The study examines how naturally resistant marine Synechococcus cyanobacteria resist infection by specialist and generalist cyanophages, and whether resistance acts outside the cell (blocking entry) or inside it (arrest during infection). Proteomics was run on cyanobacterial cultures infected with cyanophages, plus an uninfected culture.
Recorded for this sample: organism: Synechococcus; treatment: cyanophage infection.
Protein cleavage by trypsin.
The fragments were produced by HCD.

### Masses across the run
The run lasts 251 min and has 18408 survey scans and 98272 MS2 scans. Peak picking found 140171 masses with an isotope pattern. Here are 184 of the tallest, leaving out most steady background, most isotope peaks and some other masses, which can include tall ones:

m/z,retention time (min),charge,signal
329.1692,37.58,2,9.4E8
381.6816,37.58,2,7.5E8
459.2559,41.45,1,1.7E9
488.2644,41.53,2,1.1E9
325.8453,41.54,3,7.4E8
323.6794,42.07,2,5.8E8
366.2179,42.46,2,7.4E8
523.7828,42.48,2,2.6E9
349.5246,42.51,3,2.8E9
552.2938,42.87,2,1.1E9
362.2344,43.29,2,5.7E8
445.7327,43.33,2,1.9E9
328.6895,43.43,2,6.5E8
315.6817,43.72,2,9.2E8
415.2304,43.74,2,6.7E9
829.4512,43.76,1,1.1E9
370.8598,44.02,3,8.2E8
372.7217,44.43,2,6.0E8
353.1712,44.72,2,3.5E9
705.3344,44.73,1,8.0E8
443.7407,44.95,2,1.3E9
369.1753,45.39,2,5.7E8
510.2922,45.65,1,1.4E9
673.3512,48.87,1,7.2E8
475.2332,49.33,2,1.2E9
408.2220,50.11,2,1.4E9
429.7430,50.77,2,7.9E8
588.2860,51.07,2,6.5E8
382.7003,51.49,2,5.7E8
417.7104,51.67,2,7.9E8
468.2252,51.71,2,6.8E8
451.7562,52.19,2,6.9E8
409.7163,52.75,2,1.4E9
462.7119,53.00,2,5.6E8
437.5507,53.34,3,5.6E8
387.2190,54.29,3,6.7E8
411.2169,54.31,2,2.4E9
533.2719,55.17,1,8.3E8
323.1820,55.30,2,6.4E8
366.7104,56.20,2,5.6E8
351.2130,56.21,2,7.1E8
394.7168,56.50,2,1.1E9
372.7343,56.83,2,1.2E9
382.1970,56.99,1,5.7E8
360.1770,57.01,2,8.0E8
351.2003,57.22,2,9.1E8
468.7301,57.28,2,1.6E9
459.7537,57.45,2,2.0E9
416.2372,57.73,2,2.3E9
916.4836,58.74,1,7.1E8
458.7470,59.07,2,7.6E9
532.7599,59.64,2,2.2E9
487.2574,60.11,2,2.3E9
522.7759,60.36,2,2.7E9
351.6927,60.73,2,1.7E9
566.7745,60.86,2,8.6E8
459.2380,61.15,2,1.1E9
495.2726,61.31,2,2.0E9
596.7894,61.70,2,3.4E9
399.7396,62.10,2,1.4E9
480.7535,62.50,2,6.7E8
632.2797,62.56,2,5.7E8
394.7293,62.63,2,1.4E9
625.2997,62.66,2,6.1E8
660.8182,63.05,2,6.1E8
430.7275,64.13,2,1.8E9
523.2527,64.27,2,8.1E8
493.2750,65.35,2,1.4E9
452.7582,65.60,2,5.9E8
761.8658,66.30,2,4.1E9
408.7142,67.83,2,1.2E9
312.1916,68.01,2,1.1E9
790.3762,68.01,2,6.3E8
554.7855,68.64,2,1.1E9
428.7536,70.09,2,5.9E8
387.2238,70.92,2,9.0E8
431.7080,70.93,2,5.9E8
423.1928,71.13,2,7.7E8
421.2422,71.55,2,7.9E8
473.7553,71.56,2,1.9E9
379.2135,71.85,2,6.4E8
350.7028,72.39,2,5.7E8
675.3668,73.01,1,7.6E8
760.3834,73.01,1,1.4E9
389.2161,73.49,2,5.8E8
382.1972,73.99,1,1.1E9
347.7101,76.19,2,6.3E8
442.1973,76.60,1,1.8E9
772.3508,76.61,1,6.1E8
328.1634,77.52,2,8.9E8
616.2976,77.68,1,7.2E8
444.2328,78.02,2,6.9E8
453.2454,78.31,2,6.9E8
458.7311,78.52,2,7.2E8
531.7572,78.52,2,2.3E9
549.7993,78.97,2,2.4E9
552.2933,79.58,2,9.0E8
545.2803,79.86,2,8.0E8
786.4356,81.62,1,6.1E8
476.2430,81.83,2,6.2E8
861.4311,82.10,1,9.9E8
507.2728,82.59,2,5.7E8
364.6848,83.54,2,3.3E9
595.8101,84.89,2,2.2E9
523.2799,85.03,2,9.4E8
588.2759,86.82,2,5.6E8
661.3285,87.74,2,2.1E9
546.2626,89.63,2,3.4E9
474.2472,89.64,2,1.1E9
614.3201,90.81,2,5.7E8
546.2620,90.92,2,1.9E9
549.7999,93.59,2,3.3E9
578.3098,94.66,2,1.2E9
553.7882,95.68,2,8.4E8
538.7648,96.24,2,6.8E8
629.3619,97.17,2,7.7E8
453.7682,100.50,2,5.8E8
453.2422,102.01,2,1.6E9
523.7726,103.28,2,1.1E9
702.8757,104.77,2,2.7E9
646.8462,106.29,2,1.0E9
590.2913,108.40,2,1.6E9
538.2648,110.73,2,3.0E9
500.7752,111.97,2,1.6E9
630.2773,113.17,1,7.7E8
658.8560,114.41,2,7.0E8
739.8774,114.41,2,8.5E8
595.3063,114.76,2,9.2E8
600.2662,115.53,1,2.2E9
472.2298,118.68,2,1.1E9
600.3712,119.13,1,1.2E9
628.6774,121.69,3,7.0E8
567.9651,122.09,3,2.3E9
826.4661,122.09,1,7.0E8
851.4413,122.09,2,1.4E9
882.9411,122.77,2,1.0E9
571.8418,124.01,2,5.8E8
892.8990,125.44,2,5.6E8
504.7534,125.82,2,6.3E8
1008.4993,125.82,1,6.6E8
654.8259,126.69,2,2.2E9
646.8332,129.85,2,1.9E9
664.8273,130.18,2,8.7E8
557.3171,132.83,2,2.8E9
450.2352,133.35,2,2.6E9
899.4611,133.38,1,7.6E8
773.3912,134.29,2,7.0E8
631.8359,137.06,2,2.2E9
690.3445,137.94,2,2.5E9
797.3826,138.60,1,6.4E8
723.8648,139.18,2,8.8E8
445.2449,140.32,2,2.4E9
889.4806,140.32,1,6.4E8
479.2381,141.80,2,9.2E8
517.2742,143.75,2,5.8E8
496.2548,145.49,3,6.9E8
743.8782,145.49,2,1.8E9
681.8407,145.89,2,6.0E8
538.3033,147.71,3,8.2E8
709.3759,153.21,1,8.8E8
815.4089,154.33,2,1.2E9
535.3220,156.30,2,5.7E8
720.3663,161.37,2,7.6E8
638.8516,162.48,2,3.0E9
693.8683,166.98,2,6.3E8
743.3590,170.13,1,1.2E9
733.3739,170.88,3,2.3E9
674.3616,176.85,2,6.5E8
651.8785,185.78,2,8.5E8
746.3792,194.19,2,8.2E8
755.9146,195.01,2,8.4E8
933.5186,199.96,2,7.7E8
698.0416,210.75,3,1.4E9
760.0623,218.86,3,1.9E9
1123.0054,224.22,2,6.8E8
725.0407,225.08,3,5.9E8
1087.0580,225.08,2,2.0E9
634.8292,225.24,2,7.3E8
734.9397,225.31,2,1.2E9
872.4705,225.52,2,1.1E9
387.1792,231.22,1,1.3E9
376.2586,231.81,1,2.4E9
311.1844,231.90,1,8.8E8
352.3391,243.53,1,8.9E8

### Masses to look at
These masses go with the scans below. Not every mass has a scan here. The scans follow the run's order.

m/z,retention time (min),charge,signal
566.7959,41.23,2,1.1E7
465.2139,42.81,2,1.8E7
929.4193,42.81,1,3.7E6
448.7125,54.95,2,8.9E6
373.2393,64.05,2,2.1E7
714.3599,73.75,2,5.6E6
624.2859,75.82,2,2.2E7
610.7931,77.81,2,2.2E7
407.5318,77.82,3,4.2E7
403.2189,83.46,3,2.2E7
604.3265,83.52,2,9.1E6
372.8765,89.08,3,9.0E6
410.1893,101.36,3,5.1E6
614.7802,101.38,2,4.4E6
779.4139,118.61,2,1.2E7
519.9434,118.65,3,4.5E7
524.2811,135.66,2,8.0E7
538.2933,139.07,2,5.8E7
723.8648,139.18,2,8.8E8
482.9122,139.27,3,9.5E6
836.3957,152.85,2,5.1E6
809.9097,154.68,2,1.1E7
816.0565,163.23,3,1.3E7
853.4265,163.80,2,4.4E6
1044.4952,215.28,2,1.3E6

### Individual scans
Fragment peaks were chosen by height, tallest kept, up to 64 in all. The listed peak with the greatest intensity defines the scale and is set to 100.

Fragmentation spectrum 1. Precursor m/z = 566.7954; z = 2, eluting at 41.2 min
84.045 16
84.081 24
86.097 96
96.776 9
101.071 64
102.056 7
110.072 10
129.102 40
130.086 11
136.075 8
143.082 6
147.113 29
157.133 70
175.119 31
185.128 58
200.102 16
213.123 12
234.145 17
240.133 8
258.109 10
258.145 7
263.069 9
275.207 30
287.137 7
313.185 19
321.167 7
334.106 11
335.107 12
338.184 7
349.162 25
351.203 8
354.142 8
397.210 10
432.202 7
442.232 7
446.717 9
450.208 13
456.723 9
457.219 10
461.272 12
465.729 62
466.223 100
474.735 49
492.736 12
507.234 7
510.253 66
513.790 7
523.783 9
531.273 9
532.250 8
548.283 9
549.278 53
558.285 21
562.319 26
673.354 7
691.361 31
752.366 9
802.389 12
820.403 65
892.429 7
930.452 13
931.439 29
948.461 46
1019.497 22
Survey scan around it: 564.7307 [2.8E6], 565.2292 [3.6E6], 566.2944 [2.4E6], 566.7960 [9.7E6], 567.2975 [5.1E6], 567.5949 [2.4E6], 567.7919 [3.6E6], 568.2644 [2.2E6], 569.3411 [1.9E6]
Marked peaks:
| m/z | ion |
|---|---|
| 84.045 | imm E-H2O |
| 84.081 | imm K-NH3 |
| 86.097 | imm L/I |
| 101.071 | imm Q |
| 102.056 | imm E |
| 129.102 | y1-H2O |
| 130.086 | y1-NH3 |
| 147.113 | y1 |
| 157.133 | a2 |
| 185.128 | b2 |
| 240.133 | internal EK-H2O |
| 258.109 | internal EQ |
| 258.145 | internal EK |
| 275.207 | y2 |
| 442.232 | b4 |
| 461.272 | y4 |
| 465.729 | y8-H2O(2+) |
| 466.223 | y8-NH3(2+) |
| 474.735 | y8(2+) |
| 510.253 | y9(2+) |
| 558.285 | p-NH3(2+) |
| 562.319 | y5 |
| 673.354 | y6-H2O |
| 691.361 | y6 |
| 802.389 | y7-NH3 |
| 930.452 | y8-H2O |
| 931.439 | y8-NH3 |
| 948.461 | y8 |
| 1019.497 | y9 |
Putative peptide: LAEQETGEKK 65% / LAQEETGEKK 30%
The order of two neighbouring residues is in doubt.

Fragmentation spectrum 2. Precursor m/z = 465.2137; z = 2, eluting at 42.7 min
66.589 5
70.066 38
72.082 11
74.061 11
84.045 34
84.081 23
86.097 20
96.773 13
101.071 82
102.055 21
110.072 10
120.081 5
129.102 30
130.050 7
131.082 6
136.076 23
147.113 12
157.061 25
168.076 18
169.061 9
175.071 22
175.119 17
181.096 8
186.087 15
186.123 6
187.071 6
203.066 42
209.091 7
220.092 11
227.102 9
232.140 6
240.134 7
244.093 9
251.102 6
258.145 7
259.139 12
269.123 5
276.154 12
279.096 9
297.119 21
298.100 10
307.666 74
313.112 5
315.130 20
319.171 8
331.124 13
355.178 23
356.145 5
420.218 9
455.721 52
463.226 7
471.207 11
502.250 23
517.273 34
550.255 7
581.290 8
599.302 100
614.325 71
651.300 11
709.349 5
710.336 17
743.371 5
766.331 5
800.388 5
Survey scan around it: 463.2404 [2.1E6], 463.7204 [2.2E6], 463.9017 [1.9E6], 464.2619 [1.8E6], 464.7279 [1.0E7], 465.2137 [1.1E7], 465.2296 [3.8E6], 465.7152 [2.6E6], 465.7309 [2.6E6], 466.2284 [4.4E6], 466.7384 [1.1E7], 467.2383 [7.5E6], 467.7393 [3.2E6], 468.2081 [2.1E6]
Marked peaks:
| m/z | ion |
|---|---|
| 70.066 | imm P |
| 84.045 | imm E-H2O |
| 84.081 | imm K-NH3 |
| 101.071 | imm Q |
| 102.055 | imm E |
| 129.102 | y1-H2O |
| 147.113 | y1 |
| 175.071 | a2 |
| 203.066 | b2 |
| 258.145 | y2-H2O |
| 276.154 | y2 |
| 313.112 | b3-H2O |
| 331.124 | b3 |
| 355.178 | y6-H2O(2+) |
| 356.145 | internal PEE |
| 502.250 | y4 |
| 581.290 | y5-H2O |
| 599.302 | y5 |
| 709.349 | y6-H2O |
| 710.336 | y6-NH3 |
Putative peptide: SDQPPEEK 98%

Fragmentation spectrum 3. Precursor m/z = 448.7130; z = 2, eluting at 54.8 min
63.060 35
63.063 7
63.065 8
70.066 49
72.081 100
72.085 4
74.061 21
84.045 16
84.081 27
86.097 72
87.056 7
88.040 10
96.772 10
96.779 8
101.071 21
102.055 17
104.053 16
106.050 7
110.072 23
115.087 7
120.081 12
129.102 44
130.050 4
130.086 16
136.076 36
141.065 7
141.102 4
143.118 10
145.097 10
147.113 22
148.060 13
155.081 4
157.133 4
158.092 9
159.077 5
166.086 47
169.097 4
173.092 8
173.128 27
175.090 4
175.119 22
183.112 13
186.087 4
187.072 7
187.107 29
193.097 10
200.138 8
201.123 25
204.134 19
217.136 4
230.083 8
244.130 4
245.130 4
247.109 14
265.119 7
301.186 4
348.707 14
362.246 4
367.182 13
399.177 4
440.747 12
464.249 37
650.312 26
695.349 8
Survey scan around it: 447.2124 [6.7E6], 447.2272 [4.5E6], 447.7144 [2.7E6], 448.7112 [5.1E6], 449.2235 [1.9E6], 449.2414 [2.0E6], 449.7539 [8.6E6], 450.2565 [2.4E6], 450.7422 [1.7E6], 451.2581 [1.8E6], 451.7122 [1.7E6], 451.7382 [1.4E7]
Marked peaks:
| m/z | ion |
|---|---|
| 70.066 | imm P |
| 72.081 | imm V |
| 84.081 | imm K-NH3 |
| 88.040 | imm D |
| 104.053 | imm M |
| 129.102 | y1-H2O |
| 130.086 | y1-NH3 |
| 136.076 | imm Y |
| 147.113 | y1 |
| 183.112 | b2-CH4SO |
| 187.107 | y2-NH3 |
| 204.134 | y2 |
| 247.109 | b2 |
| 399.177 | y7(2+) |
| 464.249 | y4 |
| 650.312 | y6 |
Putative peptide: VM[+15.9949]ADPYGK 99%

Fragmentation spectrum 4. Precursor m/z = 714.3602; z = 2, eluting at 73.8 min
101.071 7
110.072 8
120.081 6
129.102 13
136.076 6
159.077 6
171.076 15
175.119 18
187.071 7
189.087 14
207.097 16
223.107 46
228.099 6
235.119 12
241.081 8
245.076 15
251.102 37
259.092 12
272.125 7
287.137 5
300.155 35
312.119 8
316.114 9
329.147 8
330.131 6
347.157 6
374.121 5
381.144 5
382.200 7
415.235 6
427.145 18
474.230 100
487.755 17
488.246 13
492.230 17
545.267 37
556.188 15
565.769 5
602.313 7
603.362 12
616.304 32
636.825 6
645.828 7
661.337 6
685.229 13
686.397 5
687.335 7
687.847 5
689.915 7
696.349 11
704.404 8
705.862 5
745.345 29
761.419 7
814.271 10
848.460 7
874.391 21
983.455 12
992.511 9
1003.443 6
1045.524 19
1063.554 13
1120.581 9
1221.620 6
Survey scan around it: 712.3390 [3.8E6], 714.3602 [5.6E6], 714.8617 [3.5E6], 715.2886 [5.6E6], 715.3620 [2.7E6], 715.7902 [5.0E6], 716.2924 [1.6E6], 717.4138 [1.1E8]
Marked peaks:
| m/z | ion |
|---|---|
| 110.072 | imm H |
| 189.087 | y2-H2O |
| 207.097 | y2 |
| 235.119 | b2 |
| 287.137 | internal GAGT |
| 347.157 | y4-H2O |
| 487.755 | b11-H2O(2+) |
| 602.313 | b14-H2O(2+) |
| 603.362 | b6 |
| 645.828 | b15-H2O(2+) |
| 686.397 | b7-H2O |
| 704.404 | b7 |
| 761.419 | b8 |
| 848.460 | b9 |
| 992.511 | b11 |
| 1045.524 | b12-H2O |
| 1063.554 | b12 |
| 1120.581 | b13 |
| 1221.620 | b14 |
Putative peptide: HPVVAVTGSSGAGTST 99%

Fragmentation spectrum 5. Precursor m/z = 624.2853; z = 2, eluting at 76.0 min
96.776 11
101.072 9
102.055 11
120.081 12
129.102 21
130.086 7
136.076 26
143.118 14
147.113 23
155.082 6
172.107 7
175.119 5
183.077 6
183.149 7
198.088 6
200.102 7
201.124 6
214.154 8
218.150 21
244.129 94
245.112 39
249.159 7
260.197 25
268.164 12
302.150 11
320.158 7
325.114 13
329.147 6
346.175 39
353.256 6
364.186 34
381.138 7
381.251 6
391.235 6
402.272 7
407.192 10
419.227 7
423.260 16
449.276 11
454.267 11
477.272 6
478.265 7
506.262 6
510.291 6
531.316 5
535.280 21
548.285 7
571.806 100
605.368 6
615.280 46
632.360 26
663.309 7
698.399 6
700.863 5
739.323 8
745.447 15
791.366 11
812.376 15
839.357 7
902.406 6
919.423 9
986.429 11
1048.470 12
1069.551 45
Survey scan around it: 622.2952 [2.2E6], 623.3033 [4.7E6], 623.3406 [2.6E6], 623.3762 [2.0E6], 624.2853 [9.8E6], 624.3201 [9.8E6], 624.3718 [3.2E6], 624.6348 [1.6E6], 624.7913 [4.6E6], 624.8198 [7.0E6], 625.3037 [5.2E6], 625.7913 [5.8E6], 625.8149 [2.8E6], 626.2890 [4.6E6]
Marked peaks:
| m/z | ion |
|---|---|
| 101.072 | a1 |
| 102.055 | imm E |
| 120.081 | imm F |
| 172.107 | a2 |
| 183.077 | b2-NH3 |
| 200.102 | b2 |
| 245.112 | y2 |
| 329.147 | b3 |
| 548.285 | y4 |
| 615.280 | p-H2O(2+) |
| 663.309 | y5 |
| 791.366 | y6 |
| 839.357 | b7-NH3 |
| 902.406 | y7-NH3 |
| 919.423 | y7 |
| 986.429 | b8-NH3 |
| 1048.470 | y8 |
Putative peptide: QAEQQDRFPE 99%

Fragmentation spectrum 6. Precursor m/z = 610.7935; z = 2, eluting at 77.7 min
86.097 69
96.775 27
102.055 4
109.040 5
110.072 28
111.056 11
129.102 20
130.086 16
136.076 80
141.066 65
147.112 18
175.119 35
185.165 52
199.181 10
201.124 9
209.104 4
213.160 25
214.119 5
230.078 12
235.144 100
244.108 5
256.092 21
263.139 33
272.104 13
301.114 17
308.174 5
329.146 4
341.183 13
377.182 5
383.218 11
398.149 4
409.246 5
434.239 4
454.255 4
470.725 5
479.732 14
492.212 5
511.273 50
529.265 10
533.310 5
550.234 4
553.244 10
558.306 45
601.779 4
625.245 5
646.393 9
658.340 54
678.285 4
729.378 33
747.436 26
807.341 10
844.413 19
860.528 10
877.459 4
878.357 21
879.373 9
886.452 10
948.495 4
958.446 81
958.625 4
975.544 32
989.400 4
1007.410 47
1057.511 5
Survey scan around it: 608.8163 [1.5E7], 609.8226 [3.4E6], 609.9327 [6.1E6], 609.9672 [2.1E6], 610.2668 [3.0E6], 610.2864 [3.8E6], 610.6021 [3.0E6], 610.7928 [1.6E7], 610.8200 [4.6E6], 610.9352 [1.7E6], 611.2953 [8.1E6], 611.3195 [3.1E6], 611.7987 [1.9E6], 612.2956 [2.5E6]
Marked peaks:
| m/z | ion |
|---|---|
| 110.072 | imm H |
| 136.076 | imm Y |
| 175.119 | y1 |
| 209.104 | internal AH |
| 214.119 | internal VN |
| 230.078 | internal ND |
| 235.144 | a2 |
| 263.139 | b2 |
| 301.114 | internal NDA |
| 329.146 | internal VND |
| 377.182 | b3 |
| 383.218 | y3 |
| 454.255 | y4 |
| 470.725 | y9-H2O(2+) |
| 479.732 | y9(2+) |
| 492.212 | b4 |
| 511.273 | y5 |
| 529.265 | y10(2+) |
| 601.779 | p-H2O(2+) |
| 658.340 | y6 |
| 729.378 | y7 |
| 844.413 | y8 |
| 958.446 | y9 |
| 1057.511 | y10 |
Putative peptide: YVNDAFGAAHR 99%

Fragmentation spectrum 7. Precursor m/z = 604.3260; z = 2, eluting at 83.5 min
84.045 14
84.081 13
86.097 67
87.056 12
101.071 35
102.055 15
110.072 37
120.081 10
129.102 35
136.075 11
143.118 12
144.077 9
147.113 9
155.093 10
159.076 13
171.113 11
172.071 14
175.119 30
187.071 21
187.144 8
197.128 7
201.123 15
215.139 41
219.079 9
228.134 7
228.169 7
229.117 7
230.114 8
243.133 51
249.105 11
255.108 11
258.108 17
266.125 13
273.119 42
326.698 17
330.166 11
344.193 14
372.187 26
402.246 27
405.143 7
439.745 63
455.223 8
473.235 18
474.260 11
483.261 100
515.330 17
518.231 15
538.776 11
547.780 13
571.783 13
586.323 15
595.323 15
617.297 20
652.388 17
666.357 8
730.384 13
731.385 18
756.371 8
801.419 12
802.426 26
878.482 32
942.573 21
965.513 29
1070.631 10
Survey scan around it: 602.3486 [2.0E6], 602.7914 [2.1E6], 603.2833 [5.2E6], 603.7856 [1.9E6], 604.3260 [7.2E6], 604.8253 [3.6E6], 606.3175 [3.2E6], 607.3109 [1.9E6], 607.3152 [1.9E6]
Marked peaks:
| m/z | ion |
|---|---|
| 84.045 | imm E-H2O |
| 86.097 | imm L/I |
| 102.055 | imm E |
| 110.072 | imm H |
| 143.118 | internal IG-CO |
| 171.113 | internal IG |
| 175.119 | y1 |
| 215.139 | a2 |
| 228.134 | internal GAV |
| 243.133 | b2 |
| 326.698 | y6(2+) |
| 330.166 | b3 |
| 402.246 | y4 |
| 439.745 | y8(2+) |
| 474.260 | y9-H2O(2+) |
| 483.261 | y9(2+) |
| 515.330 | y5 |
| 538.776 | y10-H2O(2+) |
| 547.780 | y10(2+) |
| 595.323 | p-H2O(2+) |
| 652.388 | y6 |
| 878.482 | y8 |
| 965.513 | y9 |
Putative peptide: LESPEHIGAVR 99%

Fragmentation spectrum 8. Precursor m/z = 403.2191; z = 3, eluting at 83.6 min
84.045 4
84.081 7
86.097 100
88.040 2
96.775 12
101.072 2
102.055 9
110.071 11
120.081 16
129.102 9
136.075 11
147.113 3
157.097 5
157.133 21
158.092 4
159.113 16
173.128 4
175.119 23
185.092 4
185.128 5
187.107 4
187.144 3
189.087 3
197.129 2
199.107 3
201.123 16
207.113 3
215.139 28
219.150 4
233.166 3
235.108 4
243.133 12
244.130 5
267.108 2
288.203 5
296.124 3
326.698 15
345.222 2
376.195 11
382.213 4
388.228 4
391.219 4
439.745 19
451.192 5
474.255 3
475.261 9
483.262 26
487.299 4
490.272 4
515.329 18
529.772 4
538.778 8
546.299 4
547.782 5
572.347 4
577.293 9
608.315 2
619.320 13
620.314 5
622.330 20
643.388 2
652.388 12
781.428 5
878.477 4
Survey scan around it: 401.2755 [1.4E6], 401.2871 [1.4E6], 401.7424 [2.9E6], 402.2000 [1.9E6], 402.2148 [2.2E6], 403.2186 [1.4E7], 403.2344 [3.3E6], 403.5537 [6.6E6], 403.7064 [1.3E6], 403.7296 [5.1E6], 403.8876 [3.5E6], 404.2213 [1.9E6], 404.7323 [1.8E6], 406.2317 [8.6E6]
Same neutral mass as scan 7, at another charge and at about the same time. The peaks in common include that scan's y1, y5, y6, y6(2+), y8, y8(2+), y9(2+) and y10(2+).
Marked peaks:
| m/z | ion |
|---|---|
| 84.045 | imm E-H2O |
| 86.097 | imm L/I |
| 102.055 | imm E |
| 110.071 | imm H |
| 157.097 | internal SP-CO |
| 158.092 | y1-NH3 |
| 175.119 | y1 |
| 185.092 | internal SP |
| 215.139 | a2 |
| 243.133 | b2 |
| 267.108 | internal EH |
| 326.698 | y6(2+) |
| 345.222 | y3 |
| 382.213 | y7-H2O(2+) |
| 391.219 | y7(2+) |
| 439.745 | y8(2+) |
| 451.192 | internal SPEH |
| 474.255 | y9-H2O(2+) |
| 483.262 | y9(2+) |
| 515.329 | y5 |
| 538.778 | y10-H2O(2+) |
| 547.782 | y10(2+) |
| 652.388 | y6 |
| 781.428 | y7 |
| 878.477 | y8 |
Putative peptide: LESPEHIGAVR 99%

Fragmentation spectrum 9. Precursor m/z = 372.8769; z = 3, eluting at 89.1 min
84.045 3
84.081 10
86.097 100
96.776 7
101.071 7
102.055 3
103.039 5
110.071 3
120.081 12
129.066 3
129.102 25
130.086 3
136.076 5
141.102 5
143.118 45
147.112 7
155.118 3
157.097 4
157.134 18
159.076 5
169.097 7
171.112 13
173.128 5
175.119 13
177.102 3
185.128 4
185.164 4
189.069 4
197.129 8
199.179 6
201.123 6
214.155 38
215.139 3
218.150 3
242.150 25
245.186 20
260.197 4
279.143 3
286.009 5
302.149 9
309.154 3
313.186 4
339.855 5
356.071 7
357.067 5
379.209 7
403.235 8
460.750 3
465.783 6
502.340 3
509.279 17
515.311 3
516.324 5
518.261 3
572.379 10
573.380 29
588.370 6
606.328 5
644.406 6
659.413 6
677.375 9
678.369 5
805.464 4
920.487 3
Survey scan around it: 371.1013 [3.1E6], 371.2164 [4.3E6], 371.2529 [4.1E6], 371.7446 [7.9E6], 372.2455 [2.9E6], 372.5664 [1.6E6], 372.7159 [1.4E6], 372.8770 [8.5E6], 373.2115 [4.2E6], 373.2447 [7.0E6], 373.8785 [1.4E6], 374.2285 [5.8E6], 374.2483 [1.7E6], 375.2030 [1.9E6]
Marked peaks:
| m/z | ion |
|---|---|
| 84.081 | imm K-NH3 |
| 86.097 | imm L/I |
| 120.081 | imm F |
| 175.119 | y1 |
| 197.129 | b2 |
| 339.855 | y9(3+) |
| 379.209 | y3 |
| 403.235 | y7(2+) |
| 460.750 | y8(2+) |
| 509.279 | y9(2+) |
| 606.328 | y5 |
| 677.375 | y6 |
| 805.464 | y7 |
| 920.487 | y8 |
Putative peptide: VPDKANLGFR 99%

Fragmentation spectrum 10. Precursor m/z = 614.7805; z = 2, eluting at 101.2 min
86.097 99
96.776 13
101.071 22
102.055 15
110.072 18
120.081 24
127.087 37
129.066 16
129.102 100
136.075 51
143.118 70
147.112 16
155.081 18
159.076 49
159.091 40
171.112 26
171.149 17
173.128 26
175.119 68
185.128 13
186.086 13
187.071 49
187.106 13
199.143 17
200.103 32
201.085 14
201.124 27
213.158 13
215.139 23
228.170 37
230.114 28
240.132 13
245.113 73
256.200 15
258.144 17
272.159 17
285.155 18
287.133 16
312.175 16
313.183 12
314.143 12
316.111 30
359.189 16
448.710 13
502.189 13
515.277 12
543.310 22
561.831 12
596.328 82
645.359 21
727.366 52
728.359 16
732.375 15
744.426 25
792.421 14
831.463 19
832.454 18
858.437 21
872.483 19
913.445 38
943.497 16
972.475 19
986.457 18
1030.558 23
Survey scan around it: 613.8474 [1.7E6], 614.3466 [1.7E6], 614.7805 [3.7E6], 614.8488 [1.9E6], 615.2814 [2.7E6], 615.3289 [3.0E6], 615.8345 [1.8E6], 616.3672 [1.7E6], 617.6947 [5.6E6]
Marked peaks:
| m/z | ion |
|---|---|
| 101.071 | imm Q |
| 102.055 | imm E |
| 110.072 | imm H |
| 159.076 | a2 |
| 159.091 | imm W |
| 175.119 | y1 |
| 187.071 | b2 |
| 285.155 | internal GQV |
| 312.175 | y2 |
| 316.111 | b3 |
| 448.710 | y7-NH3(2+) |
| 502.189 | b4 |
| 596.328 | y5 |
| 727.366 | y6 |
| 913.445 | y7 |
Putative peptide: DAEWMGQVHR 99%

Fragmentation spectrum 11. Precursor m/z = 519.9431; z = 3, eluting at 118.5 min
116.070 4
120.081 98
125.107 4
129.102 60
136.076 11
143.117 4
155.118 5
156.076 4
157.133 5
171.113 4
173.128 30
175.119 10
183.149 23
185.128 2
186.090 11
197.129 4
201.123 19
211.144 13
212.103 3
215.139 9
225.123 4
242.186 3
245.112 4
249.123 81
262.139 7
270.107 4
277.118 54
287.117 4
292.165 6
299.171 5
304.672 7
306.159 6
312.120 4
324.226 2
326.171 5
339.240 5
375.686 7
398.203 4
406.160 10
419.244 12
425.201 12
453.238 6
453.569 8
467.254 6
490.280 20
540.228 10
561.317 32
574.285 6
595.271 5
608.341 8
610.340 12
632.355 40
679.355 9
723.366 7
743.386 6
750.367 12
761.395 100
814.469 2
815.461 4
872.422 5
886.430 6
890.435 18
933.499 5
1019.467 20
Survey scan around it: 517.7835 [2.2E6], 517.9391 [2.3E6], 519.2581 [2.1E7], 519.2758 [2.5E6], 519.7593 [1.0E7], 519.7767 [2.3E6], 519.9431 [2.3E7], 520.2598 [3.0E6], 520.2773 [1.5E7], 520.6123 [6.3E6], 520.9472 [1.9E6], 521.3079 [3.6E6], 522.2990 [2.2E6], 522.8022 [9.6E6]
Marked peaks:
| m/z | ion |
|---|---|
| 136.076 | imm Y |
| 173.128 | a2 |
| 201.123 | b2 |
| 245.112 | y2-NH3 |
| 262.139 | y2 |
| 375.686 | y6(2+) |
| 425.201 | y3 |
| 453.238 | y12(3+) |
| 453.569 | y12(3+) 13C |
| 540.228 | y4 |
| 574.285 | y10(2+) |
| 679.355 | y12(2+) |
| 750.367 | y6 |
| 1019.467 | y9 |
Putative peptide: LSPIKPGDPIDYKD 95%

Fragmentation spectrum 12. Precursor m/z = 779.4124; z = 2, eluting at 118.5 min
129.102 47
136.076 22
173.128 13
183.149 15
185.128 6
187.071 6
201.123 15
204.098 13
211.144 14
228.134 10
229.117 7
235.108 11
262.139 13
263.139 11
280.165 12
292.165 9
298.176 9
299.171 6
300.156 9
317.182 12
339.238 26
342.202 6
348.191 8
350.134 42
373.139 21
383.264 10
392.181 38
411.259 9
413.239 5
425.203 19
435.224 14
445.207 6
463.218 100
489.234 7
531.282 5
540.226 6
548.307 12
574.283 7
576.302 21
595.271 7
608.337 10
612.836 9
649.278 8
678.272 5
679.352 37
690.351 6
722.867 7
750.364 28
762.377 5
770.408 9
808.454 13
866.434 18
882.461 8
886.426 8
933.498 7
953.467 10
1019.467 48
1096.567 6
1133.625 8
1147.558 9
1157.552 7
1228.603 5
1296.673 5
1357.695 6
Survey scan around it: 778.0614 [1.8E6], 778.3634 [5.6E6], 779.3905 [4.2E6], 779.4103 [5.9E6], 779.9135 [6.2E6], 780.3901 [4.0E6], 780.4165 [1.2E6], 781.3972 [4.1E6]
Same neutral mass as scan 11, in a different charge state and at about the same time. Shared peaks include scan 11's b2, y2, y3, y4, y6, y9, y10(2+) and y12(2+).
Marked peaks:
| m/z | ion |
|---|---|
| 136.076 | imm Y |
| 173.128 | a2 |
| 201.123 | b2 |
| 262.139 | y2 |
| 280.165 | b3-H2O |
| 298.176 | b3 |
| 339.238 | internal PIK |
| 383.264 | a4 |
| 392.181 | internal IDY |
| 411.259 | b4 |
| 425.203 | y3 |
| 489.234 | internal PIDY |
| 540.226 | y4 |
| 574.283 | y10(2+) |
| 595.271 | internal PGDPID |
| 608.337 | internal PIKPGD |
| 679.352 | y12(2+) |
| 722.867 | y13(2+) |
| 750.364 | y6 |
| 770.408 | p-H2O(2+) |
| 808.454 | b8 |
| 1019.467 | y9 |
| 1133.625 | b11 |
| 1147.558 | y10 |
| 1296.673 | b12 |
| 1357.695 | y12 |
Putative peptide: LSPIKPGDPIDYKD 99%

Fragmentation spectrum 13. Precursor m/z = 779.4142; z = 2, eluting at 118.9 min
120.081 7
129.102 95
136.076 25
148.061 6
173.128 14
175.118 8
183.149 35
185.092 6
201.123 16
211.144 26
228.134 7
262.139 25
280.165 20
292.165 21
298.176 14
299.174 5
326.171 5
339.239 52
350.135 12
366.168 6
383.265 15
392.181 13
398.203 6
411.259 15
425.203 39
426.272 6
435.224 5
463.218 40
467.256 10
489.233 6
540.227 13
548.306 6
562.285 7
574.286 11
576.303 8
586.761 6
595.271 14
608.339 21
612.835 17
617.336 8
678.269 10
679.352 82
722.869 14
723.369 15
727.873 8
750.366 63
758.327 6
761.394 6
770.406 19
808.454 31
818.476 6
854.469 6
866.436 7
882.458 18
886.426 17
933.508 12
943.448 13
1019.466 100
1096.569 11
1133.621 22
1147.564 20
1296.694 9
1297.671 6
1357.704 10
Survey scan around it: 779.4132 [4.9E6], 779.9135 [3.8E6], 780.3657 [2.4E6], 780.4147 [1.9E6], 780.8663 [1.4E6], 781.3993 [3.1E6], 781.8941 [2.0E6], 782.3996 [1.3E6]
Same precursor as scan 12 and at about the same time. The peaks in common include that scan's y4, y6, y9, y10, y10(2+), y12, y12(2+) and y13(2+).
Marked peaks:
| m/z | ion |
|---|---|
| 136.076 | imm Y |
| 173.128 | a2 |
| 183.149 | internal PI-CO |
| 185.092 | internal SP |
| 201.123 | b2 |
| 211.144 | internal PI |
| 262.139 | y2 |
| 280.165 | b3-H2O |
| 292.165 | internal YK |
| 298.176 | b3 |
| 326.171 | internal DPI |
| 339.239 | internal PIK |
| 383.265 | a4 |
| 392.181 | internal IDY |
| 398.203 | internal KPGD |
| 411.259 | b4 |
| 425.203 | y3 |
| 426.272 | internal SPIK |
| 489.233 | internal PIDY |
| 540.227 | y4 |
| 574.286 | y10(2+) |
| 595.271 | internal PGDPID |
| 608.339 | internal PIKPGD |
| 679.352 | y12(2+) |
| 722.869 | y13(2+) |
| 723.369 | y13(2+) 13C |
| 750.366 | y6 |
| 770.406 | p-H2O(2+) |
| 808.454 | b8 |
| 1019.466 | y9 |
| 1133.621 | b11 |
| 1147.564 | y10 |
| 1296.694 | b12 |
| 1357.704 | y12 |
Putative peptide: LSPIKPGDPIDYKD 99%

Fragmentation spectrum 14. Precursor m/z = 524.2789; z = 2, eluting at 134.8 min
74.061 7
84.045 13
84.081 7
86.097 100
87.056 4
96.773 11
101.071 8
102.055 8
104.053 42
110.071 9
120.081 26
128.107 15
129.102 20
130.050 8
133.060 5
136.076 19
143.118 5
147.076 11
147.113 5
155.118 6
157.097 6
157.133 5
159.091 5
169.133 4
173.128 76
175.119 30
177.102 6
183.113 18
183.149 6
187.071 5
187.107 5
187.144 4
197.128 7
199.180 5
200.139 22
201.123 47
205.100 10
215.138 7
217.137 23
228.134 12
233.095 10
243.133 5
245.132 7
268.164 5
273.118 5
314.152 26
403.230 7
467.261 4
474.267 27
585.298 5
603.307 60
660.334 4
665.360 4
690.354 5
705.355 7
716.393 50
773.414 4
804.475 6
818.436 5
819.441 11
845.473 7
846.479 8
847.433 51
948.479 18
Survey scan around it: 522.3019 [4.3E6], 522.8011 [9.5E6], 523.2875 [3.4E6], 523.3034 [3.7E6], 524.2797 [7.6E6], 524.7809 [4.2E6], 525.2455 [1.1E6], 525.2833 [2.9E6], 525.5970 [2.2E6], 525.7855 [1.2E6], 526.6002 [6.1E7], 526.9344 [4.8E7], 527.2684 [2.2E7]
Marked peaks:
| m/z | ion |
|---|---|
| 74.061 | imm T |
| 84.045 | imm E-H2O |
| 86.097 | imm L/I |
| 102.055 | imm E |
| 104.053 | imm M |
| 173.128 | a2 |
| 175.119 | y1 |
| 183.113 | b2-H2O |
| 201.123 | b2 |
| 205.100 | internal TM-CO |
| 215.138 | internal IE-CO |
| 217.137 | internal MI-CO |
| 233.095 | internal TM |
| 243.133 | internal IE |
| 245.132 | internal MI |
| 273.118 | y2-NH3 |
| 314.152 | b3-H2O |
| 403.230 | y3 |
| 474.267 | y4 |
| 585.298 | y5-H2O |
| 603.307 | y5 |
| 716.393 | y6 |
| 847.433 | y7 |
| 948.479 | y8 |
Putative peptide: VTMIEALDR 99%

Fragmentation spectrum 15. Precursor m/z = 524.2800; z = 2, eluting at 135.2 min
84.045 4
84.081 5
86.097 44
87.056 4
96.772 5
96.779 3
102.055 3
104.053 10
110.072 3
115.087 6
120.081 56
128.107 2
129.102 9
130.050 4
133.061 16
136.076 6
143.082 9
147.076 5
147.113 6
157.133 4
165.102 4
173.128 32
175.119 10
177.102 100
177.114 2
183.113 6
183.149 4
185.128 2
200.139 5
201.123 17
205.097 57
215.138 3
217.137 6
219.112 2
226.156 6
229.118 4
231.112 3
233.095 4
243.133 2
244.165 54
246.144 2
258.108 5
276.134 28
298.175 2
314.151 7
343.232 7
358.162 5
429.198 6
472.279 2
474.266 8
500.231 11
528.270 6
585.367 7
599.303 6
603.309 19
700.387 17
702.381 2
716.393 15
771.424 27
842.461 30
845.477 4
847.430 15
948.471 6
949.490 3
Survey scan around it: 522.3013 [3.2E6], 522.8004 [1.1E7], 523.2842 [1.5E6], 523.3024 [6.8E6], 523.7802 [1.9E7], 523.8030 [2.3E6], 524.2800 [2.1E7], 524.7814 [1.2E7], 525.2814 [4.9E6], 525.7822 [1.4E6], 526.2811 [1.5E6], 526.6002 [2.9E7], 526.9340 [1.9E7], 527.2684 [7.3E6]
Same precursor as scan 14 and at about the same time. Shared peaks include scan 14's b2, y1, y4, y5, y6, y7 and y8.
Marked peaks:
| m/z | ion |
|---|---|
| 84.045 | imm E-H2O |
| 86.097 | imm L/I |
| 102.055 | imm E |
| 104.053 | imm M |
| 173.128 | a2 |
| 175.119 | y1 |
| 183.113 | b2-H2O |
| 201.123 | b2 |
| 314.151 | b3-H2O |
| 429.198 | internal EALD |
| 474.266 | y4 |
| 603.309 | y5 |
| 716.393 | y6 |
| 847.430 | y7 |
| 948.471 | y8 |
Putative peptide: VTMIEALDR 99%

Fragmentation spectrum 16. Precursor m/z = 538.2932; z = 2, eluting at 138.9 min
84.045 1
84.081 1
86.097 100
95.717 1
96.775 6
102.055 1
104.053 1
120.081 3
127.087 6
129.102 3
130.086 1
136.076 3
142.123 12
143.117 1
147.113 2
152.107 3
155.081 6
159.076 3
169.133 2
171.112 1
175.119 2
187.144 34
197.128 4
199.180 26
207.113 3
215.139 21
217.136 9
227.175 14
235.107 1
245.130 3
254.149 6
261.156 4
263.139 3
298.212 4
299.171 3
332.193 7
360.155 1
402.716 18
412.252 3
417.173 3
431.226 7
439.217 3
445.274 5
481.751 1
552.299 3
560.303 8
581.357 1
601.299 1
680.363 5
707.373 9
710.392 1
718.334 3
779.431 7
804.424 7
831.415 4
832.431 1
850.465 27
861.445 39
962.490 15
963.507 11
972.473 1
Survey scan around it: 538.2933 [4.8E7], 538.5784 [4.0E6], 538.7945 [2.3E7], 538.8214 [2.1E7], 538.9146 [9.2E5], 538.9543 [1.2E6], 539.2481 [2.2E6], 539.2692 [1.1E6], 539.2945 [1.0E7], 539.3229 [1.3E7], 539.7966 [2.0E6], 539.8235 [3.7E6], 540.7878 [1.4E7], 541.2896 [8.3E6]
Marked peaks:
| m/z | ion |
|---|---|
| 84.081 | imm K-NH3 |
| 86.097 | imm L/I |
| 120.081 | imm F |
| 127.087 | internal GP-CO |
| 129.102 | y1-H2O |
| 130.086 | y1-NH3 |
| 147.113 | y1 |
| 155.081 | internal GP |
| 159.076 | internal TG |
| 187.144 | a2 |
| 197.128 | b2-H2O |
| 215.139 | b2 |
| 245.130 | internal PF |
| 254.149 | b3-H2O |
| 261.156 | y3 |
| 299.171 | internal LAGG |
| 332.193 | y4 |
| 360.155 | internal PFD |
| 402.716 | y8(2+) |
| 417.173 | internal GPFD |
| 431.226 | y9(2+) |
| 445.274 | y5 |
| 481.751 | y10(2+) |
| 560.303 | y6 |
| 601.299 | internal PFDLAG |
| 707.373 | y7 |
| 804.424 | y8 |
| 861.445 | y9 |
| 962.490 | y10 |
Putative peptide: ITGPFDLAGGK 99%

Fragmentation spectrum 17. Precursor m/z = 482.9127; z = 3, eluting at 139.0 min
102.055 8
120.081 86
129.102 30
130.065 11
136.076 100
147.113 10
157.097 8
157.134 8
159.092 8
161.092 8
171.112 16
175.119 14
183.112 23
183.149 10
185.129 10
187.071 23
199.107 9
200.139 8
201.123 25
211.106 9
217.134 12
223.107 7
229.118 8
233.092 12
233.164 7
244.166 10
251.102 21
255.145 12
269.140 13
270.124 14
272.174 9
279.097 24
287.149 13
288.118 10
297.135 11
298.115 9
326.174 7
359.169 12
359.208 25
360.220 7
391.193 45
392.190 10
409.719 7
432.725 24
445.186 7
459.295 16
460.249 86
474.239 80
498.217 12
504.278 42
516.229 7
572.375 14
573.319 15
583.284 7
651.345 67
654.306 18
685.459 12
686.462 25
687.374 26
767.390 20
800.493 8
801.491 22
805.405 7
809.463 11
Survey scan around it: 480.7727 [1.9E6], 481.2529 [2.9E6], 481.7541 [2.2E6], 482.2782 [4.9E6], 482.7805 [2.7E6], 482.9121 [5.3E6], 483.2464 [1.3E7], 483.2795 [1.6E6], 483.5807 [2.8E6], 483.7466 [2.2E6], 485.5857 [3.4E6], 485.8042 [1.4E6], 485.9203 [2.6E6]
Marked peaks:
| m/z | ion |
|---|---|
| 102.055 | a1 |
| 120.081 | imm F |
| 175.119 | y1 |
| 255.145 | y2-NH3 |
| 272.174 | y2 |
| 359.169 | internal PFN |
| 359.208 | y3 |
| 460.249 | y4 |
| 498.217 | b5-H2O |
| 516.229 | b5 |
| 687.374 | y6 |
Putative peptide: ELGDTPFNITSPR 99%

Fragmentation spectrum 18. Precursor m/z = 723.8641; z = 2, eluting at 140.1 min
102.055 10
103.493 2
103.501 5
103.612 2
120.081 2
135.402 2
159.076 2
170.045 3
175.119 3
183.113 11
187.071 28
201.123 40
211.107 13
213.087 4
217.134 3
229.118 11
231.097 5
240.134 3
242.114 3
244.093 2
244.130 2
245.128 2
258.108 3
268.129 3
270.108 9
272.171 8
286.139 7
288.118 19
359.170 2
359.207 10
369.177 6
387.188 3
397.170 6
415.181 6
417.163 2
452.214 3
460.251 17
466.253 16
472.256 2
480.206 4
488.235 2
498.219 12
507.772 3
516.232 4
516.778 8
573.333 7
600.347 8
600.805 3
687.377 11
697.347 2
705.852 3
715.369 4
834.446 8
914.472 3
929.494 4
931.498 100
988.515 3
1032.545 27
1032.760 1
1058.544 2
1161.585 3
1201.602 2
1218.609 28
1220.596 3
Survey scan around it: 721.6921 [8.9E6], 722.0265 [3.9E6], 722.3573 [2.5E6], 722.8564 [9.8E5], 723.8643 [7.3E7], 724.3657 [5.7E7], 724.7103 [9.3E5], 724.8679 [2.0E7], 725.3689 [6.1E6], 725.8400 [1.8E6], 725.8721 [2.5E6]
The same neutral mass as scan 17, at another charge. Shared peaks include scan 17's b5, y1, y2, y3, y4 and y6.
Marked peaks:
| m/z | ion |
|---|---|
| 102.055 | a1 |
| 120.081 | imm F |
| 175.119 | y1 |
| 217.134 | internal PF-CO |
| 245.128 | internal PF |
| 272.171 | y2 |
| 286.139 | internal LGD |
| 359.170 | internal PFN |
| 359.207 | y3 |
| 387.188 | a4 |
| 397.170 | b4-H2O |
| 415.181 | b4 |
| 460.251 | y4 |
| 466.253 | y8(2+) |
| 472.256 | internal PFNI |
| 488.235 | a5 |
| 498.219 | b5-H2O |
| 507.772 | y9-H2O(2+) |
| 516.232 | b5 |
| 516.778 | y9(2+) |
| 573.333 | y5 |
| 687.377 | y6 |
| 834.446 | y7 |
| 914.472 | y8-NH3 |
| 931.498 | y8 |
| 1032.545 | y9 |
Putative peptide: ELGDTPFNITSPR 99%

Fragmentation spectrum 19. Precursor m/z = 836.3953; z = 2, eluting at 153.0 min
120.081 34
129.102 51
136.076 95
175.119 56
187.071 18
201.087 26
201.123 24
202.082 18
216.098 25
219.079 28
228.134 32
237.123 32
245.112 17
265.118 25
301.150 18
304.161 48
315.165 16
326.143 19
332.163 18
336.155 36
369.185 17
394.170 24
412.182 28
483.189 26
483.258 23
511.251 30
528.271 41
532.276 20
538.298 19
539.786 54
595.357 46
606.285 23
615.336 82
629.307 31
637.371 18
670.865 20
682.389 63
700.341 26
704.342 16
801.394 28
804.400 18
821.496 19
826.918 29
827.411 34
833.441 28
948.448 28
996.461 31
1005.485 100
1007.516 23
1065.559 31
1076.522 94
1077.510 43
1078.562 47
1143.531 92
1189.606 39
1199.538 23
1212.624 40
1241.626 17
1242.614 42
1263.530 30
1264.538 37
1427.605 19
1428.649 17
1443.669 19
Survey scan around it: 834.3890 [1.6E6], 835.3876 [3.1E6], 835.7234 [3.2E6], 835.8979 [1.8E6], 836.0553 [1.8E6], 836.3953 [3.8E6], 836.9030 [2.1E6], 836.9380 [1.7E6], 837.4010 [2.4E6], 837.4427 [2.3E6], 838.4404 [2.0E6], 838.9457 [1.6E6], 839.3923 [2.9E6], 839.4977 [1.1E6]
Marked peaks:
| m/z | ion |
|---|---|
| 136.076 | imm Y |
| 175.119 | y1 |
| 237.123 | a2 |
| 265.118 | b2 |
| 304.161 | y2 |
| 332.163 | internal AM[+15.9949]L |
| 336.155 | b3 |
| 483.189 | b4 |
| 532.276 | y4 |
| 704.342 | y13(2+) |
| 804.400 | p-CH4SO(2+) |
| 833.441 | y7 |
| 1005.485 | y9 |
| 1076.522 | y10 |
| 1189.606 | y11 |
Putative peptide: TYAM[+15.9949]LAGDTSILDER 99%

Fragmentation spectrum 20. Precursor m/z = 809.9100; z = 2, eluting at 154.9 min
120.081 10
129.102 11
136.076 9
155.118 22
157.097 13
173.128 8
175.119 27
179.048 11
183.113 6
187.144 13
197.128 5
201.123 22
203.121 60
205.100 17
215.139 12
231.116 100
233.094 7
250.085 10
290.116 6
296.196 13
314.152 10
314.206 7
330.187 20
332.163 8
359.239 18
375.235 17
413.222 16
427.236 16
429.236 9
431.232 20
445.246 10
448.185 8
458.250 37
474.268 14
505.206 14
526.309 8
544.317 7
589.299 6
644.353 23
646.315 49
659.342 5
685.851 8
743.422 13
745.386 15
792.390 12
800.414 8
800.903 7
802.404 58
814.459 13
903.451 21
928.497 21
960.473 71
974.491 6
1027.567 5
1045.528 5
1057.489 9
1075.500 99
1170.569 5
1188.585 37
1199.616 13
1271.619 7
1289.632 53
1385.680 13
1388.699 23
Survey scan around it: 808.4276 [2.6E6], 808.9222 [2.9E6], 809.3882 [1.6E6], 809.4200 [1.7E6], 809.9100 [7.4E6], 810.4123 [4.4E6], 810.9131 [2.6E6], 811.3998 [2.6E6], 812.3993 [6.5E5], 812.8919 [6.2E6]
Marked peaks:
| m/z | ion |
|---|---|
| 129.102 | internal GV-CO |
| 157.097 | internal GV |
| 173.128 | internal VT-CO |
| 175.119 | y1 |
| 183.113 | internal VT-H2O |
| 187.144 | internal TI-CO |
| 197.128 | internal TI-H2O |
| 201.123 | internal VT |
| 203.121 | a2 |
| 215.139 | internal TI |
| 231.116 | b2 |
| 296.196 | internal VTI-H2O |
| 314.152 | internal MVT-H2O |
| 314.206 | internal VTI |
| 330.187 | b3 |
| 332.163 | internal MVT |
| 359.239 | y3 |
| 413.222 | b4-H2O |
| 429.236 | internal VTID |
| 431.232 | b4 |
| 445.246 | internal MVTI |
| 474.268 | y4 |
| 526.309 | b5-H2O |
| 544.317 | b5 |
| 589.299 | y5 |
| 646.315 | y6 |
| 659.342 | b6 |
| 685.851 | y14-H2O(2+) |
| 745.386 | y7 |
| 800.903 | p-H2O(2+) |
| 802.404 | y8 |
| 903.451 | y9 |
| 960.473 | y10 |
| 1057.489 | y11-H2O |
| 1075.500 | y11 |
| 1170.569 | y12-H2O |
| 1188.585 | y12 |
| 1271.619 | y13-H2O |
| 1289.632 | y13 |
| 1388.699 | y14 |
Putative peptide: VMVTIDGTGVGDDALR 99%

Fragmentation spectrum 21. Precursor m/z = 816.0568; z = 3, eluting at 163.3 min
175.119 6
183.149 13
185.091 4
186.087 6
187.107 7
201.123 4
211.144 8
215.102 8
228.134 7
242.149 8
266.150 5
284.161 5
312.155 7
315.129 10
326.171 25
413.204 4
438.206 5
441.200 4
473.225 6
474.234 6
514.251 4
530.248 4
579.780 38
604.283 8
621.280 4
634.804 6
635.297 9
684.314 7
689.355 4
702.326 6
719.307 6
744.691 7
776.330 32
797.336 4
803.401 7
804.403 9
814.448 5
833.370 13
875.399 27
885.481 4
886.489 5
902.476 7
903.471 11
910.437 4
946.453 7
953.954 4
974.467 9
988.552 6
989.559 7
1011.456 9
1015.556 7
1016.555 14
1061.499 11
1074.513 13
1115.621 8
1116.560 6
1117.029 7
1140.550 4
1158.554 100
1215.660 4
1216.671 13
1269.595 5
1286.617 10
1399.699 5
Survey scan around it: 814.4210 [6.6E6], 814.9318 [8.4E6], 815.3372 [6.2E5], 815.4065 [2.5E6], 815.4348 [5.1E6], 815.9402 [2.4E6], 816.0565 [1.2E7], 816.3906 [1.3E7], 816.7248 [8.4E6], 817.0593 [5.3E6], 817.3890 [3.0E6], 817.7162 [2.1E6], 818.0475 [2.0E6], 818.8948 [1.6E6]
Marked peaks:
| m/z | ion |
|---|---|
| 175.119 | y1 |
| 183.149 | internal PL-CO |
| 185.091 | internal P[+15.9949]A |
| 187.107 | a2 |
| 211.144 | internal PL |
| 215.102 | b2 |
| 242.149 | internal LQ |
| 284.161 | a3 |
| 312.155 | b3 |
| 326.171 | internal DPL |
| 413.204 | internal PLDS |
| 438.206 | y7(2+) |
| 441.200 | internal DPLD |
| 474.234 | internal TMLQ |
| 514.251 | y9-H2O(2+) |
| 579.780 | y10(2+) |
| 604.283 | y4 |
| 634.804 | y11-H2O(2+) |
| 635.297 | y11-NH3(2+) |
| 719.307 | y5 |
| 744.691 | y20(3+) |
| 776.330 | y6 |
| 875.399 | y7 |
| 910.437 | y16(2+) |
| 953.954 | y17(2+) |
| 974.467 | y8 |
| 1011.456 | y18(2+) |
| 1140.550 | y10-H2O |
| 1158.554 | y10 |
| 1269.595 | y11-NH3 |
| 1286.617 | y11 |
| 1399.699 | y12 |
Putative peptide: VDPLDSTSTMLQP[+15.9949]AVVGDEHYR 99%

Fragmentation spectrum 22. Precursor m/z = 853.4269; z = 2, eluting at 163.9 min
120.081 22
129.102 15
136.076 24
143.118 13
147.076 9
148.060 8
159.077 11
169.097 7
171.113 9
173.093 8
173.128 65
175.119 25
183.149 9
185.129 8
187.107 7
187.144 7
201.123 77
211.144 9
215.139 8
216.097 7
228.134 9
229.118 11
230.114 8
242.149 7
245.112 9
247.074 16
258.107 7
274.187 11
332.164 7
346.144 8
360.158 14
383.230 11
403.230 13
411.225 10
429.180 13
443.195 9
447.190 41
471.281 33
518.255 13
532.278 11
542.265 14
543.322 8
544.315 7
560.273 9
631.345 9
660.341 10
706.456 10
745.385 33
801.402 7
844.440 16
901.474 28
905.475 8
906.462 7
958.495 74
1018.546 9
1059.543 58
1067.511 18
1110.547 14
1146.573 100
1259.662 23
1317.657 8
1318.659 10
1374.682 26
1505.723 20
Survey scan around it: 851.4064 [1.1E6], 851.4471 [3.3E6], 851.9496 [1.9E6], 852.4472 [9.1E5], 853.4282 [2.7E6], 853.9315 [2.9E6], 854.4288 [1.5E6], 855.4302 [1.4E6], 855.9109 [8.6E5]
Marked peaks:
| m/z | ion |
|---|---|
| 159.077 | internal TG |
| 173.128 | a2 |
| 175.119 | y1 |
| 201.123 | b2 |
| 216.097 | internal TGG |
| 228.134 | internal NL |
| 229.118 | internal DL |
| 247.074 | internal MD |
| 274.187 | y2 |
| 332.164 | b3 |
| 346.144 | internal VMD |
| 360.158 | internal MDL |
| 403.230 | y3 |
| 429.180 | b4-H2O |
| 447.190 | b4 |
| 518.255 | y4 |
| 532.278 | a5 |
| 542.265 | b5-H2O |
| 560.273 | b5 |
| 631.345 | y5 |
| 745.385 | y6 |
| 901.474 | y8 |
| 958.495 | y9 |
| 1059.543 | y10 |
| 1146.573 | y11 |
| 1259.662 | y12 |
| 1374.682 | y13 |
| 1505.723 | y14 |
Putative peptide: TVMDLSTGGVNLDEVR 99%

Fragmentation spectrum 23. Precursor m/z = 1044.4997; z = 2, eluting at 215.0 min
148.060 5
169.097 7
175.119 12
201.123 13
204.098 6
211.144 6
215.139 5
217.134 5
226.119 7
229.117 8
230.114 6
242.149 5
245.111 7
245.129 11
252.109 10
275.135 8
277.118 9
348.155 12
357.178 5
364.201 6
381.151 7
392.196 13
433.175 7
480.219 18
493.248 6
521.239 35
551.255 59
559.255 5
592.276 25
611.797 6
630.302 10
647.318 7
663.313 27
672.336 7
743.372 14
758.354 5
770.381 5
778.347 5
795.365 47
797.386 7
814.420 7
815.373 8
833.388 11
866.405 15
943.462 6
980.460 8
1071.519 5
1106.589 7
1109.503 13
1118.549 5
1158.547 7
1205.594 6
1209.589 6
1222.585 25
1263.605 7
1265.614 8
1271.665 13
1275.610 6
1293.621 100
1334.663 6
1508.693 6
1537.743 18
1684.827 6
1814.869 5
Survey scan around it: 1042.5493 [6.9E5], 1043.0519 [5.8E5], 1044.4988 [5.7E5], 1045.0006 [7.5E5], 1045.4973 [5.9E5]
Marked peaks:
| m/z | ion |
|---|---|
| 169.097 | internal AP |
| 201.123 | internal EV-CO |
| 204.098 | y2 |
| 217.134 | internal PF-CO |
| 226.119 | internal APG |
| 229.117 | internal EV |
| 245.129 | internal PF |
| 252.109 | b2 |
| 275.135 | y3 |
| 277.118 | internal FE |
| 348.155 | internal FEA |
| 381.151 | b3 |
| 392.196 | internal PFF |
| 480.219 | b4 |
| 521.239 | internal PFFE |
| 551.255 | b5 |
| 559.255 | internal PGQFE |
| 592.276 | internal PFFEA |
| 611.797 | b11(2+) |
| 630.302 | b6-H2O |
| 647.318 | b12(2+) |
| 663.313 | internal PFFEAA |
| 672.336 | internal PGQFEI |
| 778.347 | y7-NH3 |
| 795.365 | y7 |
| 815.373 | b8-H2O |
| 833.388 | b8 |
| 866.405 | y8 |
| 980.460 | b9 |
| 1109.503 | b10 |
| 1222.585 | b11 |
| 1275.610 | b12-H2O |
| 1293.621 | b12 |
| 1537.743 | b14 |
| 1684.827 | b15 |
Putative peptide: HNEVAPGQFEIAPFFEAAN 99%

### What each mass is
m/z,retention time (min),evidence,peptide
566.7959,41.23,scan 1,LAEQETGEKK (uncertain)
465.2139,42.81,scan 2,SDQPPEEK
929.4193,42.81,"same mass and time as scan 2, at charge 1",SDQPPEEK
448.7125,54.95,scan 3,VM[+15.9949]ADPYGK
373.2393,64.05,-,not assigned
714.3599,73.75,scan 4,HPVVAVTGSSGAGTST
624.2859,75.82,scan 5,QAEQQDRFPE
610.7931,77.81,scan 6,YVNDAFGAAHR
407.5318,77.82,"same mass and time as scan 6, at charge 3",YVNDAFGAAHR
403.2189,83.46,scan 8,LESPEHIGAVR
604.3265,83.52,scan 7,LESPEHIGAVR
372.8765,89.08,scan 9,VPDKANLGFR
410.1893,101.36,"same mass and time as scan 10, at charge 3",DAEWMGQVHR
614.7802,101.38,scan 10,DAEWMGQVHR
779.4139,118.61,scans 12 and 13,LSPIKPGDPIDYKD
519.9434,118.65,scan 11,LSPIKPGDPIDYKD
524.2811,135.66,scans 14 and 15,VTMIEALDR
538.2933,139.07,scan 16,ITGPFDLAGGK
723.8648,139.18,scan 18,ELGDTPFNITSPR
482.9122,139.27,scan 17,ELGDTPFNITSPR
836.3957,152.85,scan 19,TYAM[+15.9949]LAGDTSILDER
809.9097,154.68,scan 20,VMVTIDGTGVGDDALR
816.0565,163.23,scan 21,VDPLDSTSTMLQP[+15.9949]AVVGDEHYR
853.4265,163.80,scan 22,TVMDLSTGGVNLDEVR
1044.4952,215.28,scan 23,HNEVAPGQFEIAPFFEAAN